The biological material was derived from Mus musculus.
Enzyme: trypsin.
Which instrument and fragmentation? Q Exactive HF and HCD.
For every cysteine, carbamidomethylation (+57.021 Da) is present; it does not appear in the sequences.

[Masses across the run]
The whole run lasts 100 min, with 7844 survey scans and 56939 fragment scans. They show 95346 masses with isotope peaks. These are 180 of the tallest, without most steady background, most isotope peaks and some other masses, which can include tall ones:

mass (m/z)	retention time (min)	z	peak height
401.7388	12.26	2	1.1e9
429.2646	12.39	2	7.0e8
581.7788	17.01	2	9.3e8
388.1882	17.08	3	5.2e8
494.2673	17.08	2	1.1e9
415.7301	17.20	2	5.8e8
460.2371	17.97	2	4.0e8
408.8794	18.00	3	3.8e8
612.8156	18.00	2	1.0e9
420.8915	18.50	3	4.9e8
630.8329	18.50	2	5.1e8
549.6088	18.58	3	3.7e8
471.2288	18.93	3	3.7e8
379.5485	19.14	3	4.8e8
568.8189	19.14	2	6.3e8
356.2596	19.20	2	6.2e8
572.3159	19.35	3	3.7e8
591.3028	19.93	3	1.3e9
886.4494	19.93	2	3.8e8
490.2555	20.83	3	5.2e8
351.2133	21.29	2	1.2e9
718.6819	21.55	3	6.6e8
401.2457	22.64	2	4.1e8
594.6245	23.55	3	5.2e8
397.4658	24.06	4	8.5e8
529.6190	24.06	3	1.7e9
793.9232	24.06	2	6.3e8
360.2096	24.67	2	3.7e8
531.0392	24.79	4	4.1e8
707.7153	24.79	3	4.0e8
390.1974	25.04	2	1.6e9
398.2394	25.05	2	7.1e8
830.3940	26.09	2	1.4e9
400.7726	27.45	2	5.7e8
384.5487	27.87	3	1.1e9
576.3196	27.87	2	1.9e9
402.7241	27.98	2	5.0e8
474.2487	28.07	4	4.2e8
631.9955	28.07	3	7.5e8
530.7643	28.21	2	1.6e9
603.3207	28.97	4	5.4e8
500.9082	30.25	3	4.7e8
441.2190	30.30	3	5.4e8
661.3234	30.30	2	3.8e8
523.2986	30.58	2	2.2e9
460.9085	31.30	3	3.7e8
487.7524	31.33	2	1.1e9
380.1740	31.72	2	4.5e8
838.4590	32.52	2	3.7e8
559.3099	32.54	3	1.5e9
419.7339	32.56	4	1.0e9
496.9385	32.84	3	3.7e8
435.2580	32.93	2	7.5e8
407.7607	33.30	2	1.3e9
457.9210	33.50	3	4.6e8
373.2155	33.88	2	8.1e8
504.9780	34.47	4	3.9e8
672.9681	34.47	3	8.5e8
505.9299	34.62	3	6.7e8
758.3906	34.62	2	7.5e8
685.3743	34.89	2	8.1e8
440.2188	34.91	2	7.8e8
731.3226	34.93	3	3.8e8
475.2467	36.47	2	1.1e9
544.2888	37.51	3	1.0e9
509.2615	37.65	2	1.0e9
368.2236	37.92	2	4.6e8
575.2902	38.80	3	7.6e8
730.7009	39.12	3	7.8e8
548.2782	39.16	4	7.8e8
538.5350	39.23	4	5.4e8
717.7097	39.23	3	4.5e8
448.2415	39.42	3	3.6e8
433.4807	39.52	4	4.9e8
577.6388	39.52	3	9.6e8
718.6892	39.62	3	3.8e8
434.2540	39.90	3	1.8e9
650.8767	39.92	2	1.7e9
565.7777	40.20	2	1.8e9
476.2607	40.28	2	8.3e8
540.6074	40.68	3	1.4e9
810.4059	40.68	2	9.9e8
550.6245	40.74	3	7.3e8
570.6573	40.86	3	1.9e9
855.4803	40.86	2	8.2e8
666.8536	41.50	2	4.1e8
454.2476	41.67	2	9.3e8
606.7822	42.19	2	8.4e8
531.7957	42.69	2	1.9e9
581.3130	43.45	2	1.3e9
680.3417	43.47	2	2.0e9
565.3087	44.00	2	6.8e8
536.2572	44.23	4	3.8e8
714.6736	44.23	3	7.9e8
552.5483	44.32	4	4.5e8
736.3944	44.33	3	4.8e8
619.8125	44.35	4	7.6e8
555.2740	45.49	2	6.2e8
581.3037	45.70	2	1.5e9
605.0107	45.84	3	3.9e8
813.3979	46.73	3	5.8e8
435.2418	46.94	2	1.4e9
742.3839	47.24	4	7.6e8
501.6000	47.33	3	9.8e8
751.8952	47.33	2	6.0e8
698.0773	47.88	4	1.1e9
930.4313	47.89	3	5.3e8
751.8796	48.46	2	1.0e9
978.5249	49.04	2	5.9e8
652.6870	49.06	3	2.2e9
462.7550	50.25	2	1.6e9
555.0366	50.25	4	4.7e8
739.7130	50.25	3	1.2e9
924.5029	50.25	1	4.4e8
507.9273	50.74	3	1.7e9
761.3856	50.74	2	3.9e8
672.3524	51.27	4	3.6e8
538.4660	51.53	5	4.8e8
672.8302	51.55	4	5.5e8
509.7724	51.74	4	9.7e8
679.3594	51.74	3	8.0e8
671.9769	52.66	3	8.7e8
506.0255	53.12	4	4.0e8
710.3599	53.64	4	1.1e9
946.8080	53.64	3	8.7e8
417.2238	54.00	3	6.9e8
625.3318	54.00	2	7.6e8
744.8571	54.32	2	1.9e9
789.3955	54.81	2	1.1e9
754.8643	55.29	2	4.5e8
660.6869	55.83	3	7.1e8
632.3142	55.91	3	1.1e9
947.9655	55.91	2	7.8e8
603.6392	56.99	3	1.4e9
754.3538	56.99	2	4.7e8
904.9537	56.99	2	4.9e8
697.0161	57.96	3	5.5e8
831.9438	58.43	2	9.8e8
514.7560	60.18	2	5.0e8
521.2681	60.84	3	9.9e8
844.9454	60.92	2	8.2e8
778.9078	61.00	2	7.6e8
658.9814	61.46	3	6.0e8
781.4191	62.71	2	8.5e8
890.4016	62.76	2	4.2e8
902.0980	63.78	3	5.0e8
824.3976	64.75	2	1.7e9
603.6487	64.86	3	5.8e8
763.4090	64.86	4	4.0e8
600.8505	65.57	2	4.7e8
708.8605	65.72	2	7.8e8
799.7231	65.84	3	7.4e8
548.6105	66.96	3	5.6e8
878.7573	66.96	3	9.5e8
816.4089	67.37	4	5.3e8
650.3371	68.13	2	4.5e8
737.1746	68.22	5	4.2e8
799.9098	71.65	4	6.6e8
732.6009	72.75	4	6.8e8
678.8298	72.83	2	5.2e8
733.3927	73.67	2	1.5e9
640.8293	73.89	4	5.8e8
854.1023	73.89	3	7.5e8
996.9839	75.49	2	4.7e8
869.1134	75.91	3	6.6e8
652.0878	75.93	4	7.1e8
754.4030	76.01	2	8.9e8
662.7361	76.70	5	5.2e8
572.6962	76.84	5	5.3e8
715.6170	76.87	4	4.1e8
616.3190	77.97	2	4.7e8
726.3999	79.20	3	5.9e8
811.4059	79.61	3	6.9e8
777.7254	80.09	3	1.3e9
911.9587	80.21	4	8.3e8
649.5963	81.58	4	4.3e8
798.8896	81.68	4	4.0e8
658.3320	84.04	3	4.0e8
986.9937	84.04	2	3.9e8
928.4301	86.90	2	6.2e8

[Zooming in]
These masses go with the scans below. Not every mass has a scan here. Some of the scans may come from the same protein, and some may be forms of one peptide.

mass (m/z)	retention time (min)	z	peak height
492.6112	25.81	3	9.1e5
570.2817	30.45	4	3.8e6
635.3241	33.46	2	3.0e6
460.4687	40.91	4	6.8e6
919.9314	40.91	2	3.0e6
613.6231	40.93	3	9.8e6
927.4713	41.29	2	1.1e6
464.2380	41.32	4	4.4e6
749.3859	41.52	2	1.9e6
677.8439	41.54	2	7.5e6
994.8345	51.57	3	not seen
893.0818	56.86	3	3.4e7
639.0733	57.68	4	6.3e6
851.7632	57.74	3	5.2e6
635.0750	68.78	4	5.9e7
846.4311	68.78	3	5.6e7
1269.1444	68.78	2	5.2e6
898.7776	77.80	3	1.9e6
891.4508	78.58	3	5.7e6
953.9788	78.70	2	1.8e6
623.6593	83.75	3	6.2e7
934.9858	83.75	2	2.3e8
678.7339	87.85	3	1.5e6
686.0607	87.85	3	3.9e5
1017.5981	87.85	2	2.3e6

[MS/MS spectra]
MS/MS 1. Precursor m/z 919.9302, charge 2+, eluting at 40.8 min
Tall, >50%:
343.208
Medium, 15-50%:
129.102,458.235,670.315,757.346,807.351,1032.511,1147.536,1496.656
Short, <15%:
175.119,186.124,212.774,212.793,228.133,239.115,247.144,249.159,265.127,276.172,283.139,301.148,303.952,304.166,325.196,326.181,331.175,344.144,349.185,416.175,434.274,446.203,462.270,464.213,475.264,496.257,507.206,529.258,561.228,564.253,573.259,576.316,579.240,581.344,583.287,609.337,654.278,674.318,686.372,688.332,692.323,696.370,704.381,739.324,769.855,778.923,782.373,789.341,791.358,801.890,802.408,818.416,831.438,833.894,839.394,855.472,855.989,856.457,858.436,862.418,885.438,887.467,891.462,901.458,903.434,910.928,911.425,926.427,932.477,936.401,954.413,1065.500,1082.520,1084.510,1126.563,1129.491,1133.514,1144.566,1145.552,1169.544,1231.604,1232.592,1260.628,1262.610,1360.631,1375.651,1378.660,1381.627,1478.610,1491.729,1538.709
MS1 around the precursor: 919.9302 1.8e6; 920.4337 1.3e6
Marked peaks: y1+ (175.119); GK internal (186.124); FK internal (276.172); b3-H2O+ (283.139); b3+ (301.148); y3-H2O+ (325.196); y3-NH3+ (326.181); y3+ (343.208); DLD internal (344.144); GKY internal (349.185); b4-H2O+ (446.203); y4+ (458.235); b4+ (464.213); YDLD internal (507.206); b5-H2O+ (561.228); y5+ (573.259); b5+ (579.240); y6+ (670.315); b6-H2O+ (674.318); y12++ (688.332); b6+ (692.323); y7+ (757.346); y13++ (769.855); b7-H2O+ (789.341); b7+ (807.351); y15++ (862.418); y8+ (885.438); prec-H2O++ (910.928); prec-NH3++ (911.425); a8+ (926.427); b8-H2O+ (936.401); b8+ (954.413); y9+ (1032.511); b9+ (1082.520); y10+ (1147.536); b10+ (1169.544); y11+ (1260.628); y12+ (1375.651); b12+ (1381.627); b13+ (1496.656); y13+ (1538.709)
Proposed peptide: N[Deamidated]GKYDLDFKSPDDPAR
Certainty: confident
Source protein: Beta-enolase (Eno3, P21550)

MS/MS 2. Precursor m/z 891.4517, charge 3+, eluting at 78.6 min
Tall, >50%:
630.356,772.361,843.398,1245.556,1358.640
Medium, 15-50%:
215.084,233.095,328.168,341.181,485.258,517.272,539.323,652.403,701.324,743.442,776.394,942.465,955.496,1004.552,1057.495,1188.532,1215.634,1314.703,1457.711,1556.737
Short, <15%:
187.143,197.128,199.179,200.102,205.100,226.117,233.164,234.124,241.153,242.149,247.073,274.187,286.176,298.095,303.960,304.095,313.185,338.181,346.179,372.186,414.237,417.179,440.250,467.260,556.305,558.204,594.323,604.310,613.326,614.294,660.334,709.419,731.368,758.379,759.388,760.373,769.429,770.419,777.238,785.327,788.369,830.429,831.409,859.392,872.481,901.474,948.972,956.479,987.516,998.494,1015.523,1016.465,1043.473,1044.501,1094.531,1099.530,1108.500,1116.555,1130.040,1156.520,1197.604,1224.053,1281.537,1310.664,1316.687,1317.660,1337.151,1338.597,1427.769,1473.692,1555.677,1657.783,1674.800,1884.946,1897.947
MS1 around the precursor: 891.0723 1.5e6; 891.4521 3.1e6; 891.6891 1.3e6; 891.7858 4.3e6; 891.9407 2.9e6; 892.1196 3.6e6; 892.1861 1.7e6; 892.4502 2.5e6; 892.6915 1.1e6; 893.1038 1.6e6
Marked peaks: QA internal (200.102); IQ internal (242.149); MD internal (247.073); b3+ (286.176); GMD internal (304.095); AIQ internal (313.185); y2+ (338.181); PDK internal (341.181); b4+ (414.237); IGMD internal (417.179); PDKV internal (440.250); b5-H2O+ (467.260); y3+ (485.258); b6+ (556.305); b7+ (613.326); y4+ (614.294); PDKVVI internal (652.403); y5+ (701.324); b8-H2O+ (758.379); y6+ (772.361); b8+ (776.394); y7+ (843.398); y8+ (942.465); y17++ (948.972); y9+ (1057.495); b22++ (1094.531); b11-NH3+ (1099.530); b11+ (1116.555); y21++ (1130.040); y10+ (1188.532); b12-H2O+ (1197.604); b12+ (1215.634); y11+ (1245.556); b13+ (1314.703); y12+ (1358.640); b14+ (1427.769); y13+ (1457.711)
Proposed peptide: TAIQAAGYPDKVVIGMDVAASEFYR
Certainty: confident
Source protein: Beta-enolase (Eno3, P21550)

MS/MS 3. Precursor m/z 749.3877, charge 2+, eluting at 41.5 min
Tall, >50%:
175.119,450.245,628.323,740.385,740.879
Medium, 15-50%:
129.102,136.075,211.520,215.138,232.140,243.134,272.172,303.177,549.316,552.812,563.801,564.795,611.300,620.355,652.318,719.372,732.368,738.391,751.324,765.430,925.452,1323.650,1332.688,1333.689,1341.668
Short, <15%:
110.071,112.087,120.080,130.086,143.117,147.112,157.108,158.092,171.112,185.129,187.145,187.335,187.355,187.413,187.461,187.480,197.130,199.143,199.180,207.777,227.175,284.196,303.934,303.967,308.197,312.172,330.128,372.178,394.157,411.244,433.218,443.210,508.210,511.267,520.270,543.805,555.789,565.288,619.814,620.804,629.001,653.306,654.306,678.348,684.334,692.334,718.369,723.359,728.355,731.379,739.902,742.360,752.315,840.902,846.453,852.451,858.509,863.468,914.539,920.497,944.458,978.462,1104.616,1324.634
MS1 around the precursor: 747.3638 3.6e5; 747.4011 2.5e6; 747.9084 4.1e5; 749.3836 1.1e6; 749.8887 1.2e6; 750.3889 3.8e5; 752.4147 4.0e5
Marked peaks: R-NH3 immonium (112.087); F immonium (120.080); LG-CO internal (143.117); y1-H2O+ (157.108); y1-NH3+ (158.092); LG internal (171.112); y1+ (175.119); AL internal (185.129); a2+ (215.138); y2+ (232.140); b2+ (243.134); y3+ (303.177); b3+ (394.157); y4-NH3+ (433.218); y4+ (450.245); y11-H2O++ (543.805); y5+ (549.316); y11++ (552.812); y12-NH3++ (619.814); y6+ (620.355); y12++ (628.323); y13-NH3++ (684.334); prec-H2O++ (740.385); prec-NH3++ (740.879); y8-NH3+ (846.453); y8+ (863.468); y9+ (920.497); y11+ (1104.616); b13+ (1323.650)
Proposed peptide: IEEALGDKAVFAGR with a sodium ion in place of a proton (+21.982 Da) (unlocalised)
Certainty: fairly confident
Source protein: Beta-enolase (Eno3, P21550)

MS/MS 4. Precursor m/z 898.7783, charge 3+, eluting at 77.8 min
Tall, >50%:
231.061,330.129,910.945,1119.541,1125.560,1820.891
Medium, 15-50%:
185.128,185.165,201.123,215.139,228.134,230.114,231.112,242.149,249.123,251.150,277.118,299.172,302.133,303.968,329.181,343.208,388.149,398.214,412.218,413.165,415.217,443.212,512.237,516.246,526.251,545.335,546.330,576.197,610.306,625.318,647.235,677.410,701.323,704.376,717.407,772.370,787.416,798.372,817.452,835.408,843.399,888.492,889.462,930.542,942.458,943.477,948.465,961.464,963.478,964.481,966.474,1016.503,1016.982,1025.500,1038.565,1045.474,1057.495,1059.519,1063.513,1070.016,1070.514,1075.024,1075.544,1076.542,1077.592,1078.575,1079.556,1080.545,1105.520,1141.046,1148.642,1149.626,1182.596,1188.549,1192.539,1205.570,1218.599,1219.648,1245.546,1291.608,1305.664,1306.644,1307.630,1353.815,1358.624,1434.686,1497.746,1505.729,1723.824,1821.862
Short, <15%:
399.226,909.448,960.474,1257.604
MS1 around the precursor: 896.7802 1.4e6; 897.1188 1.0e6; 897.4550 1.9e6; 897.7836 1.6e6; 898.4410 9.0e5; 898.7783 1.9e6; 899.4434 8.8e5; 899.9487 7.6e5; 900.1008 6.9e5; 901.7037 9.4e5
Marked peaks: b12-H2O++ (610.306); y5+ (701.323); y6+ (772.370); y7+ (843.399); y8+ (942.458); y9+ (1057.495); y19++ (1070.016); y19++ iso1 (1070.514); y20++ (1105.520); y21++ (1141.046); y10+ (1188.549); y11+ (1245.546); y12+ (1358.624); y16+ (1821.862)
Proposed peptide: TAIQAAGYPDKVVIGMDVAASEFYR plus a sodium ion in place of a proton (+21.982 Da), site not determined
Certainty: tentative
Source protein: Beta-enolase (Eno3, P21550), if the peptide is right

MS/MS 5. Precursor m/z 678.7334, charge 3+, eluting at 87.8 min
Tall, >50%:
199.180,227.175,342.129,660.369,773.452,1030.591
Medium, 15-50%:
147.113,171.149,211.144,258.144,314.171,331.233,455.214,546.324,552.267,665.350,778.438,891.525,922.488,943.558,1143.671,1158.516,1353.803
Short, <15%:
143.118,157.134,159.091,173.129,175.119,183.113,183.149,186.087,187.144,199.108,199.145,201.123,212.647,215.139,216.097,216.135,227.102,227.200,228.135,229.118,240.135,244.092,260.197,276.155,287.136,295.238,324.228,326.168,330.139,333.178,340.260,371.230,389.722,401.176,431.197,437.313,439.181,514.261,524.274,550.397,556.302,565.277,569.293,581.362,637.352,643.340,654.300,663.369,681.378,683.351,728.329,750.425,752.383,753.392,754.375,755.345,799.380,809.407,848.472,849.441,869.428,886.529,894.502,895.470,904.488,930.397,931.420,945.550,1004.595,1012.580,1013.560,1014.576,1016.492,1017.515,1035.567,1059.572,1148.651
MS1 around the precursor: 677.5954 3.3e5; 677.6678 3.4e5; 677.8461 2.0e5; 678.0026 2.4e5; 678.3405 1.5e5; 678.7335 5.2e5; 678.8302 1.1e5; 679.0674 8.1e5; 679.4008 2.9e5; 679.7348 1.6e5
Marked peaks: y1+ (147.113); IS-CO internal (173.129); IS-H2O internal (183.113); LP-CO internal (183.149); PE-CO internal (199.108); a2+ (199.180); IS internal (201.123); LP internal (211.144); SQ internal (216.097); PE internal (227.102); b2+ (227.175); LN internal (228.135); ISG-H2O internal (240.135); ISG internal (258.144); y2+ (260.197); SQA internal (287.136); LLP internal (324.228); DPL internal (326.168); NSQ internal (330.139); y3+ (331.233); b3+ (340.260); PED internal (342.129); LISG internal (371.230); NSQA internal (401.176); b4+ (437.313); PEDP internal (439.181); LPED internal (455.214); y5+ (546.324); PEDPL internal (552.267); PLISGL internal (581.362); y6-NH3+ (643.340); y6+ (660.369); b6-H2O+ (663.369); PEDPLI internal (665.350); b6+ (681.378); y7+ (773.452); b7+ (778.438); y8+ (886.529); b8+ (891.525); y9+ (943.558); b9+ (1004.595); y10-H2O+ (1012.580); y10-NH3+ (1013.560); y10+ (1030.591); y11+ (1143.671); b11+ (1148.651); y13+ (1353.803)
Proposed peptide: LLLPEDPLISGLLNSQALK
Certainty: confident
Source protein: Fatty acid synthase (Fasn, P19096)

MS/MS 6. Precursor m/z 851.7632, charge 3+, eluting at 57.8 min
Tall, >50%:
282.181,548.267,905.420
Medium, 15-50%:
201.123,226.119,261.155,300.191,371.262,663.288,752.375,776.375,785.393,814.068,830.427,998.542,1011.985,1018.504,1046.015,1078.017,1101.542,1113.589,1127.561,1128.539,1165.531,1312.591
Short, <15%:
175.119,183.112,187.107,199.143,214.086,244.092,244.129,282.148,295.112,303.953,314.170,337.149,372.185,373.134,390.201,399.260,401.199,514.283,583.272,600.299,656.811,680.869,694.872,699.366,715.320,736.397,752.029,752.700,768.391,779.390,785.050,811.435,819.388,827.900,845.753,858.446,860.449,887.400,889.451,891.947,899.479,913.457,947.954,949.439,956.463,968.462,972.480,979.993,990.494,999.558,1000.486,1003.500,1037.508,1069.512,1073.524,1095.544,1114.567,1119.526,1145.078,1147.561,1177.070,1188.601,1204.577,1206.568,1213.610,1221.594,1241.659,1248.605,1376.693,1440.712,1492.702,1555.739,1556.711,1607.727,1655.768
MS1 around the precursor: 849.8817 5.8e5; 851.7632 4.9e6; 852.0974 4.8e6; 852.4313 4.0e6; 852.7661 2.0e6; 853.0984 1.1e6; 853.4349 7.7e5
Marked peaks: b2-H2O+ (183.112); SV internal (187.107); VV internal (199.143); b2+ (201.123); DQ internal (244.092); y2-NH3+ (244.129); y2+ (261.155); b3-H2O+ (282.181); FM[Oxidation] internal (295.112); b3+ (300.191); VVD internal (314.170); a4+ (371.262); y3-H2O+ (372.185); DQE internal (373.134); y3+ (390.201); b4+ (399.260); SVVD internal (401.199); b5+ (514.283); y5+ (548.267); y10++ (583.272); y11++ (656.811); y6+ (663.288); b12++ (694.872); y19+++ (752.029); b13++ (768.391); y7+ (776.375); y20+++ (785.050); y21+++ (814.068); y14-NH3++ (819.388); y14++ (827.900); prec-CH4SO+++ (830.427); prec-H2O+++ (845.753); y8-H2O+ (887.400); b15++ (889.451); y15++ (891.947); b8+ (899.479); y8+ (905.420); y16-NH3++ (947.954); y16++ (956.463); b9+ (998.542); y9-H2O+ (1000.486); b17++ (1003.500); y17-NH3++ (1011.985); y9+ (1018.504); y18-CH4SO++ (1046.015); y18-NH3++ (1069.512); b19-H2O++ (1073.524); y18++ (1078.017); y19-CH4SO++ (1095.544); y10-CH4SO+ (1101.542); b10+ (1113.589); y19++ (1127.561); y20-CH4SO++ (1145.078); y10+ (1165.531); y20++ (1177.070); b11+ (1241.659); y11-CH4SO+ (1248.605); y11+ (1312.591); y12-CH4SO+ (1376.693); y12+ (1440.712); y13+ (1555.739)
Proposed peptide: LSVVDQEKVDKFM[Oxidation]IELDGTENK
Certainty: confident
Source protein: Beta-enolase (Eno3, P21550)

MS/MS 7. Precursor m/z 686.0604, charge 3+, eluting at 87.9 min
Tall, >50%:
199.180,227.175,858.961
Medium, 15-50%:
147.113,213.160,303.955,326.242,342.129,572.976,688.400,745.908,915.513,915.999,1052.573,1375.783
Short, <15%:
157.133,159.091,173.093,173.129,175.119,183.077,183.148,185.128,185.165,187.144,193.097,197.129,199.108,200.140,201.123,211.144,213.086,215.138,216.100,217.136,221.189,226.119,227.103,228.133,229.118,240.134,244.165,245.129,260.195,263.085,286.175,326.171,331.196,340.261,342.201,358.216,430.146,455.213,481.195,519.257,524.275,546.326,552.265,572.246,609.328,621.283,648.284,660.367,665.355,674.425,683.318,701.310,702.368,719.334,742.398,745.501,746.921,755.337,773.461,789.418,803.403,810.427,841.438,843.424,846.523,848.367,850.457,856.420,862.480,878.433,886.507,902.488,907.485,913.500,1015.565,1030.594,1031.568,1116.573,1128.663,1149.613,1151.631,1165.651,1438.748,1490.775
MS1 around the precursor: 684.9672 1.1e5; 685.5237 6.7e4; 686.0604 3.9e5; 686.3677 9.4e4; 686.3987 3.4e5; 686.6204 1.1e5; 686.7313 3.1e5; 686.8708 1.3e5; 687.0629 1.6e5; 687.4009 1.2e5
Marked peaks: -
Proposed peptide: no peptide assigned

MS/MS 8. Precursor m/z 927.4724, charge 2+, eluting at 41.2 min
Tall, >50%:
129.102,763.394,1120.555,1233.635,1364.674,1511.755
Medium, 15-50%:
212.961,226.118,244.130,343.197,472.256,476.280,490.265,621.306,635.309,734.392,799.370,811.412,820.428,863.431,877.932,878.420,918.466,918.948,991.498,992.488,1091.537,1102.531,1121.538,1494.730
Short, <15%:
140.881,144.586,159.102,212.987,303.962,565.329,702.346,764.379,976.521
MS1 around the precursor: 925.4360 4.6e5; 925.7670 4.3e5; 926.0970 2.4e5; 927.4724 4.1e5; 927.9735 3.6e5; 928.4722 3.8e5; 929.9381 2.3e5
Marked peaks: y1-H2O+ (129.102); DK internal (244.130); b3+ (343.197); b4-H2O+ (472.256); y4+ (476.280); b4+ (490.265); b5+ (621.306); b6+ (734.392); y7+ (763.394); y14-H2O++ (811.412); y14++ (820.428); b7+ (863.431); y15++ (877.932); y8+ (878.420); prec-H2O++ (918.466); prec-NH3++ (918.948); b8+ (976.521); y9+ (991.498); b9+ (1091.537); y10-H2O+ (1102.531); y10+ (1120.555); y11+ (1233.635); y12+ (1364.674); y13-NH3+ (1494.730); y13+ (1511.755)
Proposed peptide: VDKFMIELDGTENKSK
Certainty: confident
Source protein: Beta-enolase (Eno3, P21550)

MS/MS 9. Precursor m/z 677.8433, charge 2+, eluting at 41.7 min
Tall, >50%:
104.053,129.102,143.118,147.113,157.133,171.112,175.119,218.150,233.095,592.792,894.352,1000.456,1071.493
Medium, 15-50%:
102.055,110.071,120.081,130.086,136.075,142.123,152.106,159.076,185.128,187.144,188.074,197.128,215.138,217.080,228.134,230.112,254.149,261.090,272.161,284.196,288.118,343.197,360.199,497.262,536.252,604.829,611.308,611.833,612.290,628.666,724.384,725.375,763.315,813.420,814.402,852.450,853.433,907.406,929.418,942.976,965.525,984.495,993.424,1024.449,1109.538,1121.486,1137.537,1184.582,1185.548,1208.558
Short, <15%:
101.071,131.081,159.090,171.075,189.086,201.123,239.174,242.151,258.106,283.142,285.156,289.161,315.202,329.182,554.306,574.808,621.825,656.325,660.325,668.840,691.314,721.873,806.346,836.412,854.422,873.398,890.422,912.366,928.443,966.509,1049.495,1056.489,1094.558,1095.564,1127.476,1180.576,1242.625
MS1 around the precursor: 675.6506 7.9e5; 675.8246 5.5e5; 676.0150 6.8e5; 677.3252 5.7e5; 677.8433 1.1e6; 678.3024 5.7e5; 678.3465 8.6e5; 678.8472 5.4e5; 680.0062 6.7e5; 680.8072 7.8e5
Marked peaks: -
Proposed peptide: not identified

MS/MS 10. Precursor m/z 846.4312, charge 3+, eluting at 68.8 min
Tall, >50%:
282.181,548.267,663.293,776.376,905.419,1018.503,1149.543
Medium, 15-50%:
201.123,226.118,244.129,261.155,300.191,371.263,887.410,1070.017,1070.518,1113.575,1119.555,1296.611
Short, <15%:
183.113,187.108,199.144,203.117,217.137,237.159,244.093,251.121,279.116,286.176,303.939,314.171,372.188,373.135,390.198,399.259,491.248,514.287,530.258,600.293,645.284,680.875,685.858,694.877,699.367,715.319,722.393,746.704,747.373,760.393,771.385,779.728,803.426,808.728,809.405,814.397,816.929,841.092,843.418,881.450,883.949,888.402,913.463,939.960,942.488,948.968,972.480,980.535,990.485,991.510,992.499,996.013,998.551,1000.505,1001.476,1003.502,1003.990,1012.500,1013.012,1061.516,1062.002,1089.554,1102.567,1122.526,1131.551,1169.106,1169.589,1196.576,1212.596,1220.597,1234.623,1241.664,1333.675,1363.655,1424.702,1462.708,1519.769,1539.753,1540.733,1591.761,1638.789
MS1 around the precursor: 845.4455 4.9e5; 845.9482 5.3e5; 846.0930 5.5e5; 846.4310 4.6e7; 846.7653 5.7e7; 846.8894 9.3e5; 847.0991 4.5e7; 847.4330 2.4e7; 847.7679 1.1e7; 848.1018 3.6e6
Relative to scan 6, the neutral mass is about 16.00 Da lighter. The peaks in common include that scan's b12++, y2+, y3+, y5+, y6+, y7+, y8+ and y9+. Shifted by that mass, divided by the ion's charge: that scan's b13++ to 760.393, b15++ to 881.450, y10+ to 1149.543, y11+ to 1296.611, y12+ to 1424.702.
Marked peaks: b2-H2O+ (183.113); SV internal (187.108); VV internal (199.144); b2+ (201.123); DQ internal (244.093); y2-NH3+ (244.129); FM-CO internal (251.121); y2+ (261.155); FM internal (279.116); b3-H2O+ (282.181); SVV internal (286.176); b3+ (300.191); VVD internal (314.171); a4+ (371.263); y3-H2O+ (372.188); DQE internal (373.135); y3+ (390.198); b4+ (399.259); y4+ (491.248); b5+ (514.287); y5-H2O+ (530.258); y5+ (548.267); y6-H2O+ (645.284); y6+ (663.293); b12++ (694.877); y19+++ (746.704); b13++ (760.393); b7+ (771.385); y7+ (776.376); y20+++ (779.728); b14++ (816.929); b15++ (881.450); y15++ (883.949); y8-H2O+ (887.410); y8-NH3+ (888.402); y8+ (905.419); y16-NH3++ (939.960); b9-H2O+ (980.535); b9+ (998.551); y9-NH3+ (1001.476); y17-H2O++ (1003.502); y17-NH3++ (1003.990); y17++ (1012.500); y9+ (1018.503); y18++ (1070.017); y18++ iso1 (1070.518); b10+ (1113.575); y19++ (1119.555); y10+ (1149.543); y21++ (1212.596); b11+ (1241.664); y11+ (1296.611); y12+ (1424.702); b13+ (1519.769); y14+ (1638.789)
Proposed peptide: LSVVDQEKVDKFMIELDGTENK
Certainty: confident
Source protein: Beta-enolase (Eno3, P21550)

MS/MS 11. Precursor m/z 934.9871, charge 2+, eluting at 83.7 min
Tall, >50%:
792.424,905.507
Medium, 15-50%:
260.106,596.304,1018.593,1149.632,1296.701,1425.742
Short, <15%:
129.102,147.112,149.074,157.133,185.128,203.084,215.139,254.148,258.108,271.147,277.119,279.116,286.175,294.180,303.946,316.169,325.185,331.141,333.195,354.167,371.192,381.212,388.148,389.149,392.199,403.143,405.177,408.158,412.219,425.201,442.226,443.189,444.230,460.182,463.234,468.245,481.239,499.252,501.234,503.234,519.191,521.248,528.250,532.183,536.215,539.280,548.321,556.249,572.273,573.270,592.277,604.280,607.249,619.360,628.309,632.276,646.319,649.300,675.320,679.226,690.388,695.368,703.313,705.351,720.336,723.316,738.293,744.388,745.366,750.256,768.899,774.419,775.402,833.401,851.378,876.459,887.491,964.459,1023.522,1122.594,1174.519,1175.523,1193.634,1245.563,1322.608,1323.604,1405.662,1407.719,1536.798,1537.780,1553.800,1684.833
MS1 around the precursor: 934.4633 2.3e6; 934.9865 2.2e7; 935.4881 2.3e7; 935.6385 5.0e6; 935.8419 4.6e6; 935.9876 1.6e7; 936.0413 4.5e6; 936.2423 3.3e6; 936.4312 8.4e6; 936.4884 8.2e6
Marked peaks: y1-H2O+ (129.102); y1+ (147.112); a2+ (157.133); b2+ (185.128); AM internal (203.084); PVG internal (254.148); QE internal (258.108); MQ internal (260.106); EF internal (277.119); FM internal (279.116); y2+ (294.180); b3+ (316.169); PVGA internal (325.185); AMQ internal (331.141); y3+ (381.212); MQE internal (389.149); FMI internal (392.199); QEF internal (405.177); EFM internal (408.158); PVGAS internal (412.219); b4+ (444.230); AMQE internal (460.182); y4+ (468.245); PVGASS internal (499.252); MQEF internal (536.215); y5+ (539.280); b5-NH3+ (556.249); b5+ (573.270); y6+ (596.304); y7+ (695.368); b6-NH3+ (703.313); b6+ (720.336); y14-NH3++ (768.899); y8-H2O+ (774.419); y8-NH3+ (775.402); y8+ (792.424); b7+ (851.378); y9-H2O+ (887.491); y9+ (905.507); b8+ (964.459); y10+ (1018.593); y11+ (1149.632); y12+ (1296.701); y13-H2O+ (1407.719); y13+ (1425.742); y14+ (1553.800); y15+ (1684.833)
Proposed peptide: LAMQEFMILPVGASSFK
Certainty: confident
Source protein: Beta-enolase (Eno3, P21550)

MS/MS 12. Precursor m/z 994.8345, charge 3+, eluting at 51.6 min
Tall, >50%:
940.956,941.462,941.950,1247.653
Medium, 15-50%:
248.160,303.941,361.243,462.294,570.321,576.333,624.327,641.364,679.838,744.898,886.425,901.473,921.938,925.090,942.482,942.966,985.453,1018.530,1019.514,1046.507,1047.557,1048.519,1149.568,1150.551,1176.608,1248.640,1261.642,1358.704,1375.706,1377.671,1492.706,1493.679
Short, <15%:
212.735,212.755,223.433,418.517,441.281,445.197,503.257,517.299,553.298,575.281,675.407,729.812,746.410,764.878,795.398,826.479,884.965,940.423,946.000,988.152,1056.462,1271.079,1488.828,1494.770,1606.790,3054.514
Marked peaks: -
Proposed peptide: none found

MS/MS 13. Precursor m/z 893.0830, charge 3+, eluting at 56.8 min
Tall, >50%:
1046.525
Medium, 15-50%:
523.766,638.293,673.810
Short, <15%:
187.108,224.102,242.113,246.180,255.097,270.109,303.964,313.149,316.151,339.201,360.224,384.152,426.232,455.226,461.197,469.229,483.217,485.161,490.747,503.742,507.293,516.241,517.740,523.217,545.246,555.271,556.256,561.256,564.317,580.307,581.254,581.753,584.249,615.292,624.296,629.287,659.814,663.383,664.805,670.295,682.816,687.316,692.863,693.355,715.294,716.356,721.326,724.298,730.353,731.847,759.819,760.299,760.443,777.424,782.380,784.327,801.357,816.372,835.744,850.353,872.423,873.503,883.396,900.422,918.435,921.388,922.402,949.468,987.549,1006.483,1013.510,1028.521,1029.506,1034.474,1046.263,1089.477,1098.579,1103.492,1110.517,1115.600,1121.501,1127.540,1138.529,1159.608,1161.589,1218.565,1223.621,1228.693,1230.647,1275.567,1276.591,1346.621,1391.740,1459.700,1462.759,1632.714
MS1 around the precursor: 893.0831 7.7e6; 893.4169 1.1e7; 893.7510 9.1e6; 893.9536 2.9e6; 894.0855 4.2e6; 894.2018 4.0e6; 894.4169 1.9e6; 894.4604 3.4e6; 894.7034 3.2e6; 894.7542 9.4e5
Marked peaks: -
Proposed peptide: no reliable match

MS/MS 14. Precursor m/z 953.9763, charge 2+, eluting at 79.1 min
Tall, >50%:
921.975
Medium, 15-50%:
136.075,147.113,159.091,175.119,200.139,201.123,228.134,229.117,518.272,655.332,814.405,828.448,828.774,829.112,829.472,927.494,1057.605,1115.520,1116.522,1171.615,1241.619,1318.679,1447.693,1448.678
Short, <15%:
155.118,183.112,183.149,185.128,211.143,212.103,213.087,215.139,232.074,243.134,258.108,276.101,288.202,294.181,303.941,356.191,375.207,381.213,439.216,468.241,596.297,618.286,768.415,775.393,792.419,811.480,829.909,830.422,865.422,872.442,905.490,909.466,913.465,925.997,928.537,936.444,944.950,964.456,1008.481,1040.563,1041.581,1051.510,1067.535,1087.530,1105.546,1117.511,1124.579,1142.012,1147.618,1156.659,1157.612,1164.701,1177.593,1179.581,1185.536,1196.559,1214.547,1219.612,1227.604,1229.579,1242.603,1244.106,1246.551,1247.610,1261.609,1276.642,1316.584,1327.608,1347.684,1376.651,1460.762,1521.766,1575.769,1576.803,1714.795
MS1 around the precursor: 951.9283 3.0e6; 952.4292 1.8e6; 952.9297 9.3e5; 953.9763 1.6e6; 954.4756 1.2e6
Marked peaks: -
Proposed peptide: unidentified

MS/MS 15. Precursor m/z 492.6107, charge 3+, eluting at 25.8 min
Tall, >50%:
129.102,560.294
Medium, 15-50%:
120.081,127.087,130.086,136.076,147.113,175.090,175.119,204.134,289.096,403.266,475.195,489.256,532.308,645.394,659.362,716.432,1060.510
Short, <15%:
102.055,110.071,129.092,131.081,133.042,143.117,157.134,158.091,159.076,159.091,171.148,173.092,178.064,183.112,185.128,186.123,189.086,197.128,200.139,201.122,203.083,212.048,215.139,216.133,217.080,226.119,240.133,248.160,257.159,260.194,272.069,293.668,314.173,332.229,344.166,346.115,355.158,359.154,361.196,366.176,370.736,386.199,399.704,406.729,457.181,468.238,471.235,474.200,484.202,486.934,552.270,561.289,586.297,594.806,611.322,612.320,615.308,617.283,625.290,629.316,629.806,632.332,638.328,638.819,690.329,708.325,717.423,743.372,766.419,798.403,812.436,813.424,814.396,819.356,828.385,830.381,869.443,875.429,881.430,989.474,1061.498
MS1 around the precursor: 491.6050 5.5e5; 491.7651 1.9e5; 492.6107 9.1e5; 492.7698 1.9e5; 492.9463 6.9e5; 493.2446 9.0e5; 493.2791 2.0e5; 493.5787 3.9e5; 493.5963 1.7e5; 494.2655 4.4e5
Marked peaks: E immonium (102.055); b2-H2O++ (120.081); y1-H2O+ (129.102); y1-NH3+ (130.086); y1+ (147.113); b2-NH3+ (240.133); b2+ (257.159); ALE internal (314.173); y3+ (332.229); b3+ (386.199); y4+ (403.266); b4-NH3+ (468.238); prec-NH3+++ (486.934); y5+ (532.308); b5-NH3+ (615.308); b5+ (632.332); y6+ (645.394); y7+ (716.432); b6-NH3+ (743.372); b7-H2O+ (813.424); b7-NH3+ (814.396)
Proposed peptide: QKEVFQALEAGKK
Certainty: confident
Source protein: Xin actin-binding repeat-containing protein 1 (Xirp1, O70373)

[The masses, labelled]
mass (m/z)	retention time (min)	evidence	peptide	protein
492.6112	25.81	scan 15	QKEVFQALEAGKK	Xirp1
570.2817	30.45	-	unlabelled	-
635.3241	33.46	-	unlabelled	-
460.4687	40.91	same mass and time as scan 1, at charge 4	N[Deamidated]GKYDLDFKSPDDPAR	Eno3
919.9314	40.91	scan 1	N[Deamidated]GKYDLDFKSPDDPAR	Eno3
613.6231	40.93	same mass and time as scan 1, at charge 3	N[Deamidated]GKYDLDFKSPDDPAR	Eno3
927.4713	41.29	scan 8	VDKFMIELDGTENKSK	Eno3
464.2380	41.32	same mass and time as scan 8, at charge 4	VDKFMIELDGTENKSK	Eno3
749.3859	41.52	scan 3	IEEALGDKAVFAGR, carrying a sodium ion in place of a proton (+21.982 Da) at an undetermined site	Eno3
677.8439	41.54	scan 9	unlabelled	-
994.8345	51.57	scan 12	unlabelled	-
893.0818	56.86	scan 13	unlabelled	-
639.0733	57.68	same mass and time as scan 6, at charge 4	LSVVDQEKVDKFM[Oxidation]IELDGTENK	Eno3
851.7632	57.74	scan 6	LSVVDQEKVDKFM[Oxidation]IELDGTENK	Eno3
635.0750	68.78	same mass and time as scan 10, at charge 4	LSVVDQEKVDKFMIELDGTENK	Eno3
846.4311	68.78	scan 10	LSVVDQEKVDKFMIELDGTENK	Eno3
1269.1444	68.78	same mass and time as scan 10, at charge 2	LSVVDQEKVDKFMIELDGTENK	Eno3
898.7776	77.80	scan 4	TAIQAAGYPDKVVIGMDVAASEFYR, carrying a sodium ion in place of a proton (+21.982 Da) at an undetermined site (only a guess)	Eno3, if the peptide is right
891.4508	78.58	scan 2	TAIQAAGYPDKVVIGMDVAASEFYR	Eno3
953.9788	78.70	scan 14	unlabelled	-
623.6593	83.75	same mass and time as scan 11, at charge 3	LAMQEFMILPVGASSFK	Eno3
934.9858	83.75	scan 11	LAMQEFMILPVGASSFK	Eno3
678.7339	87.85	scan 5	LLLPEDPLISGLLNSQALK	Fasn
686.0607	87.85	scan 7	unlabelled	-
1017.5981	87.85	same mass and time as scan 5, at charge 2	LLLPEDPLISGLLNSQALK	Fasn

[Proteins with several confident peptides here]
- Scans 1, 2, 3, 6, 8, 10 and 11: 6 peptides of Beta-enolase (Eno3, P21550). These scans cover residues 82-105, 163-179, 229-269 and 413-426 of its 434 residues. Scan 4 may belong here too.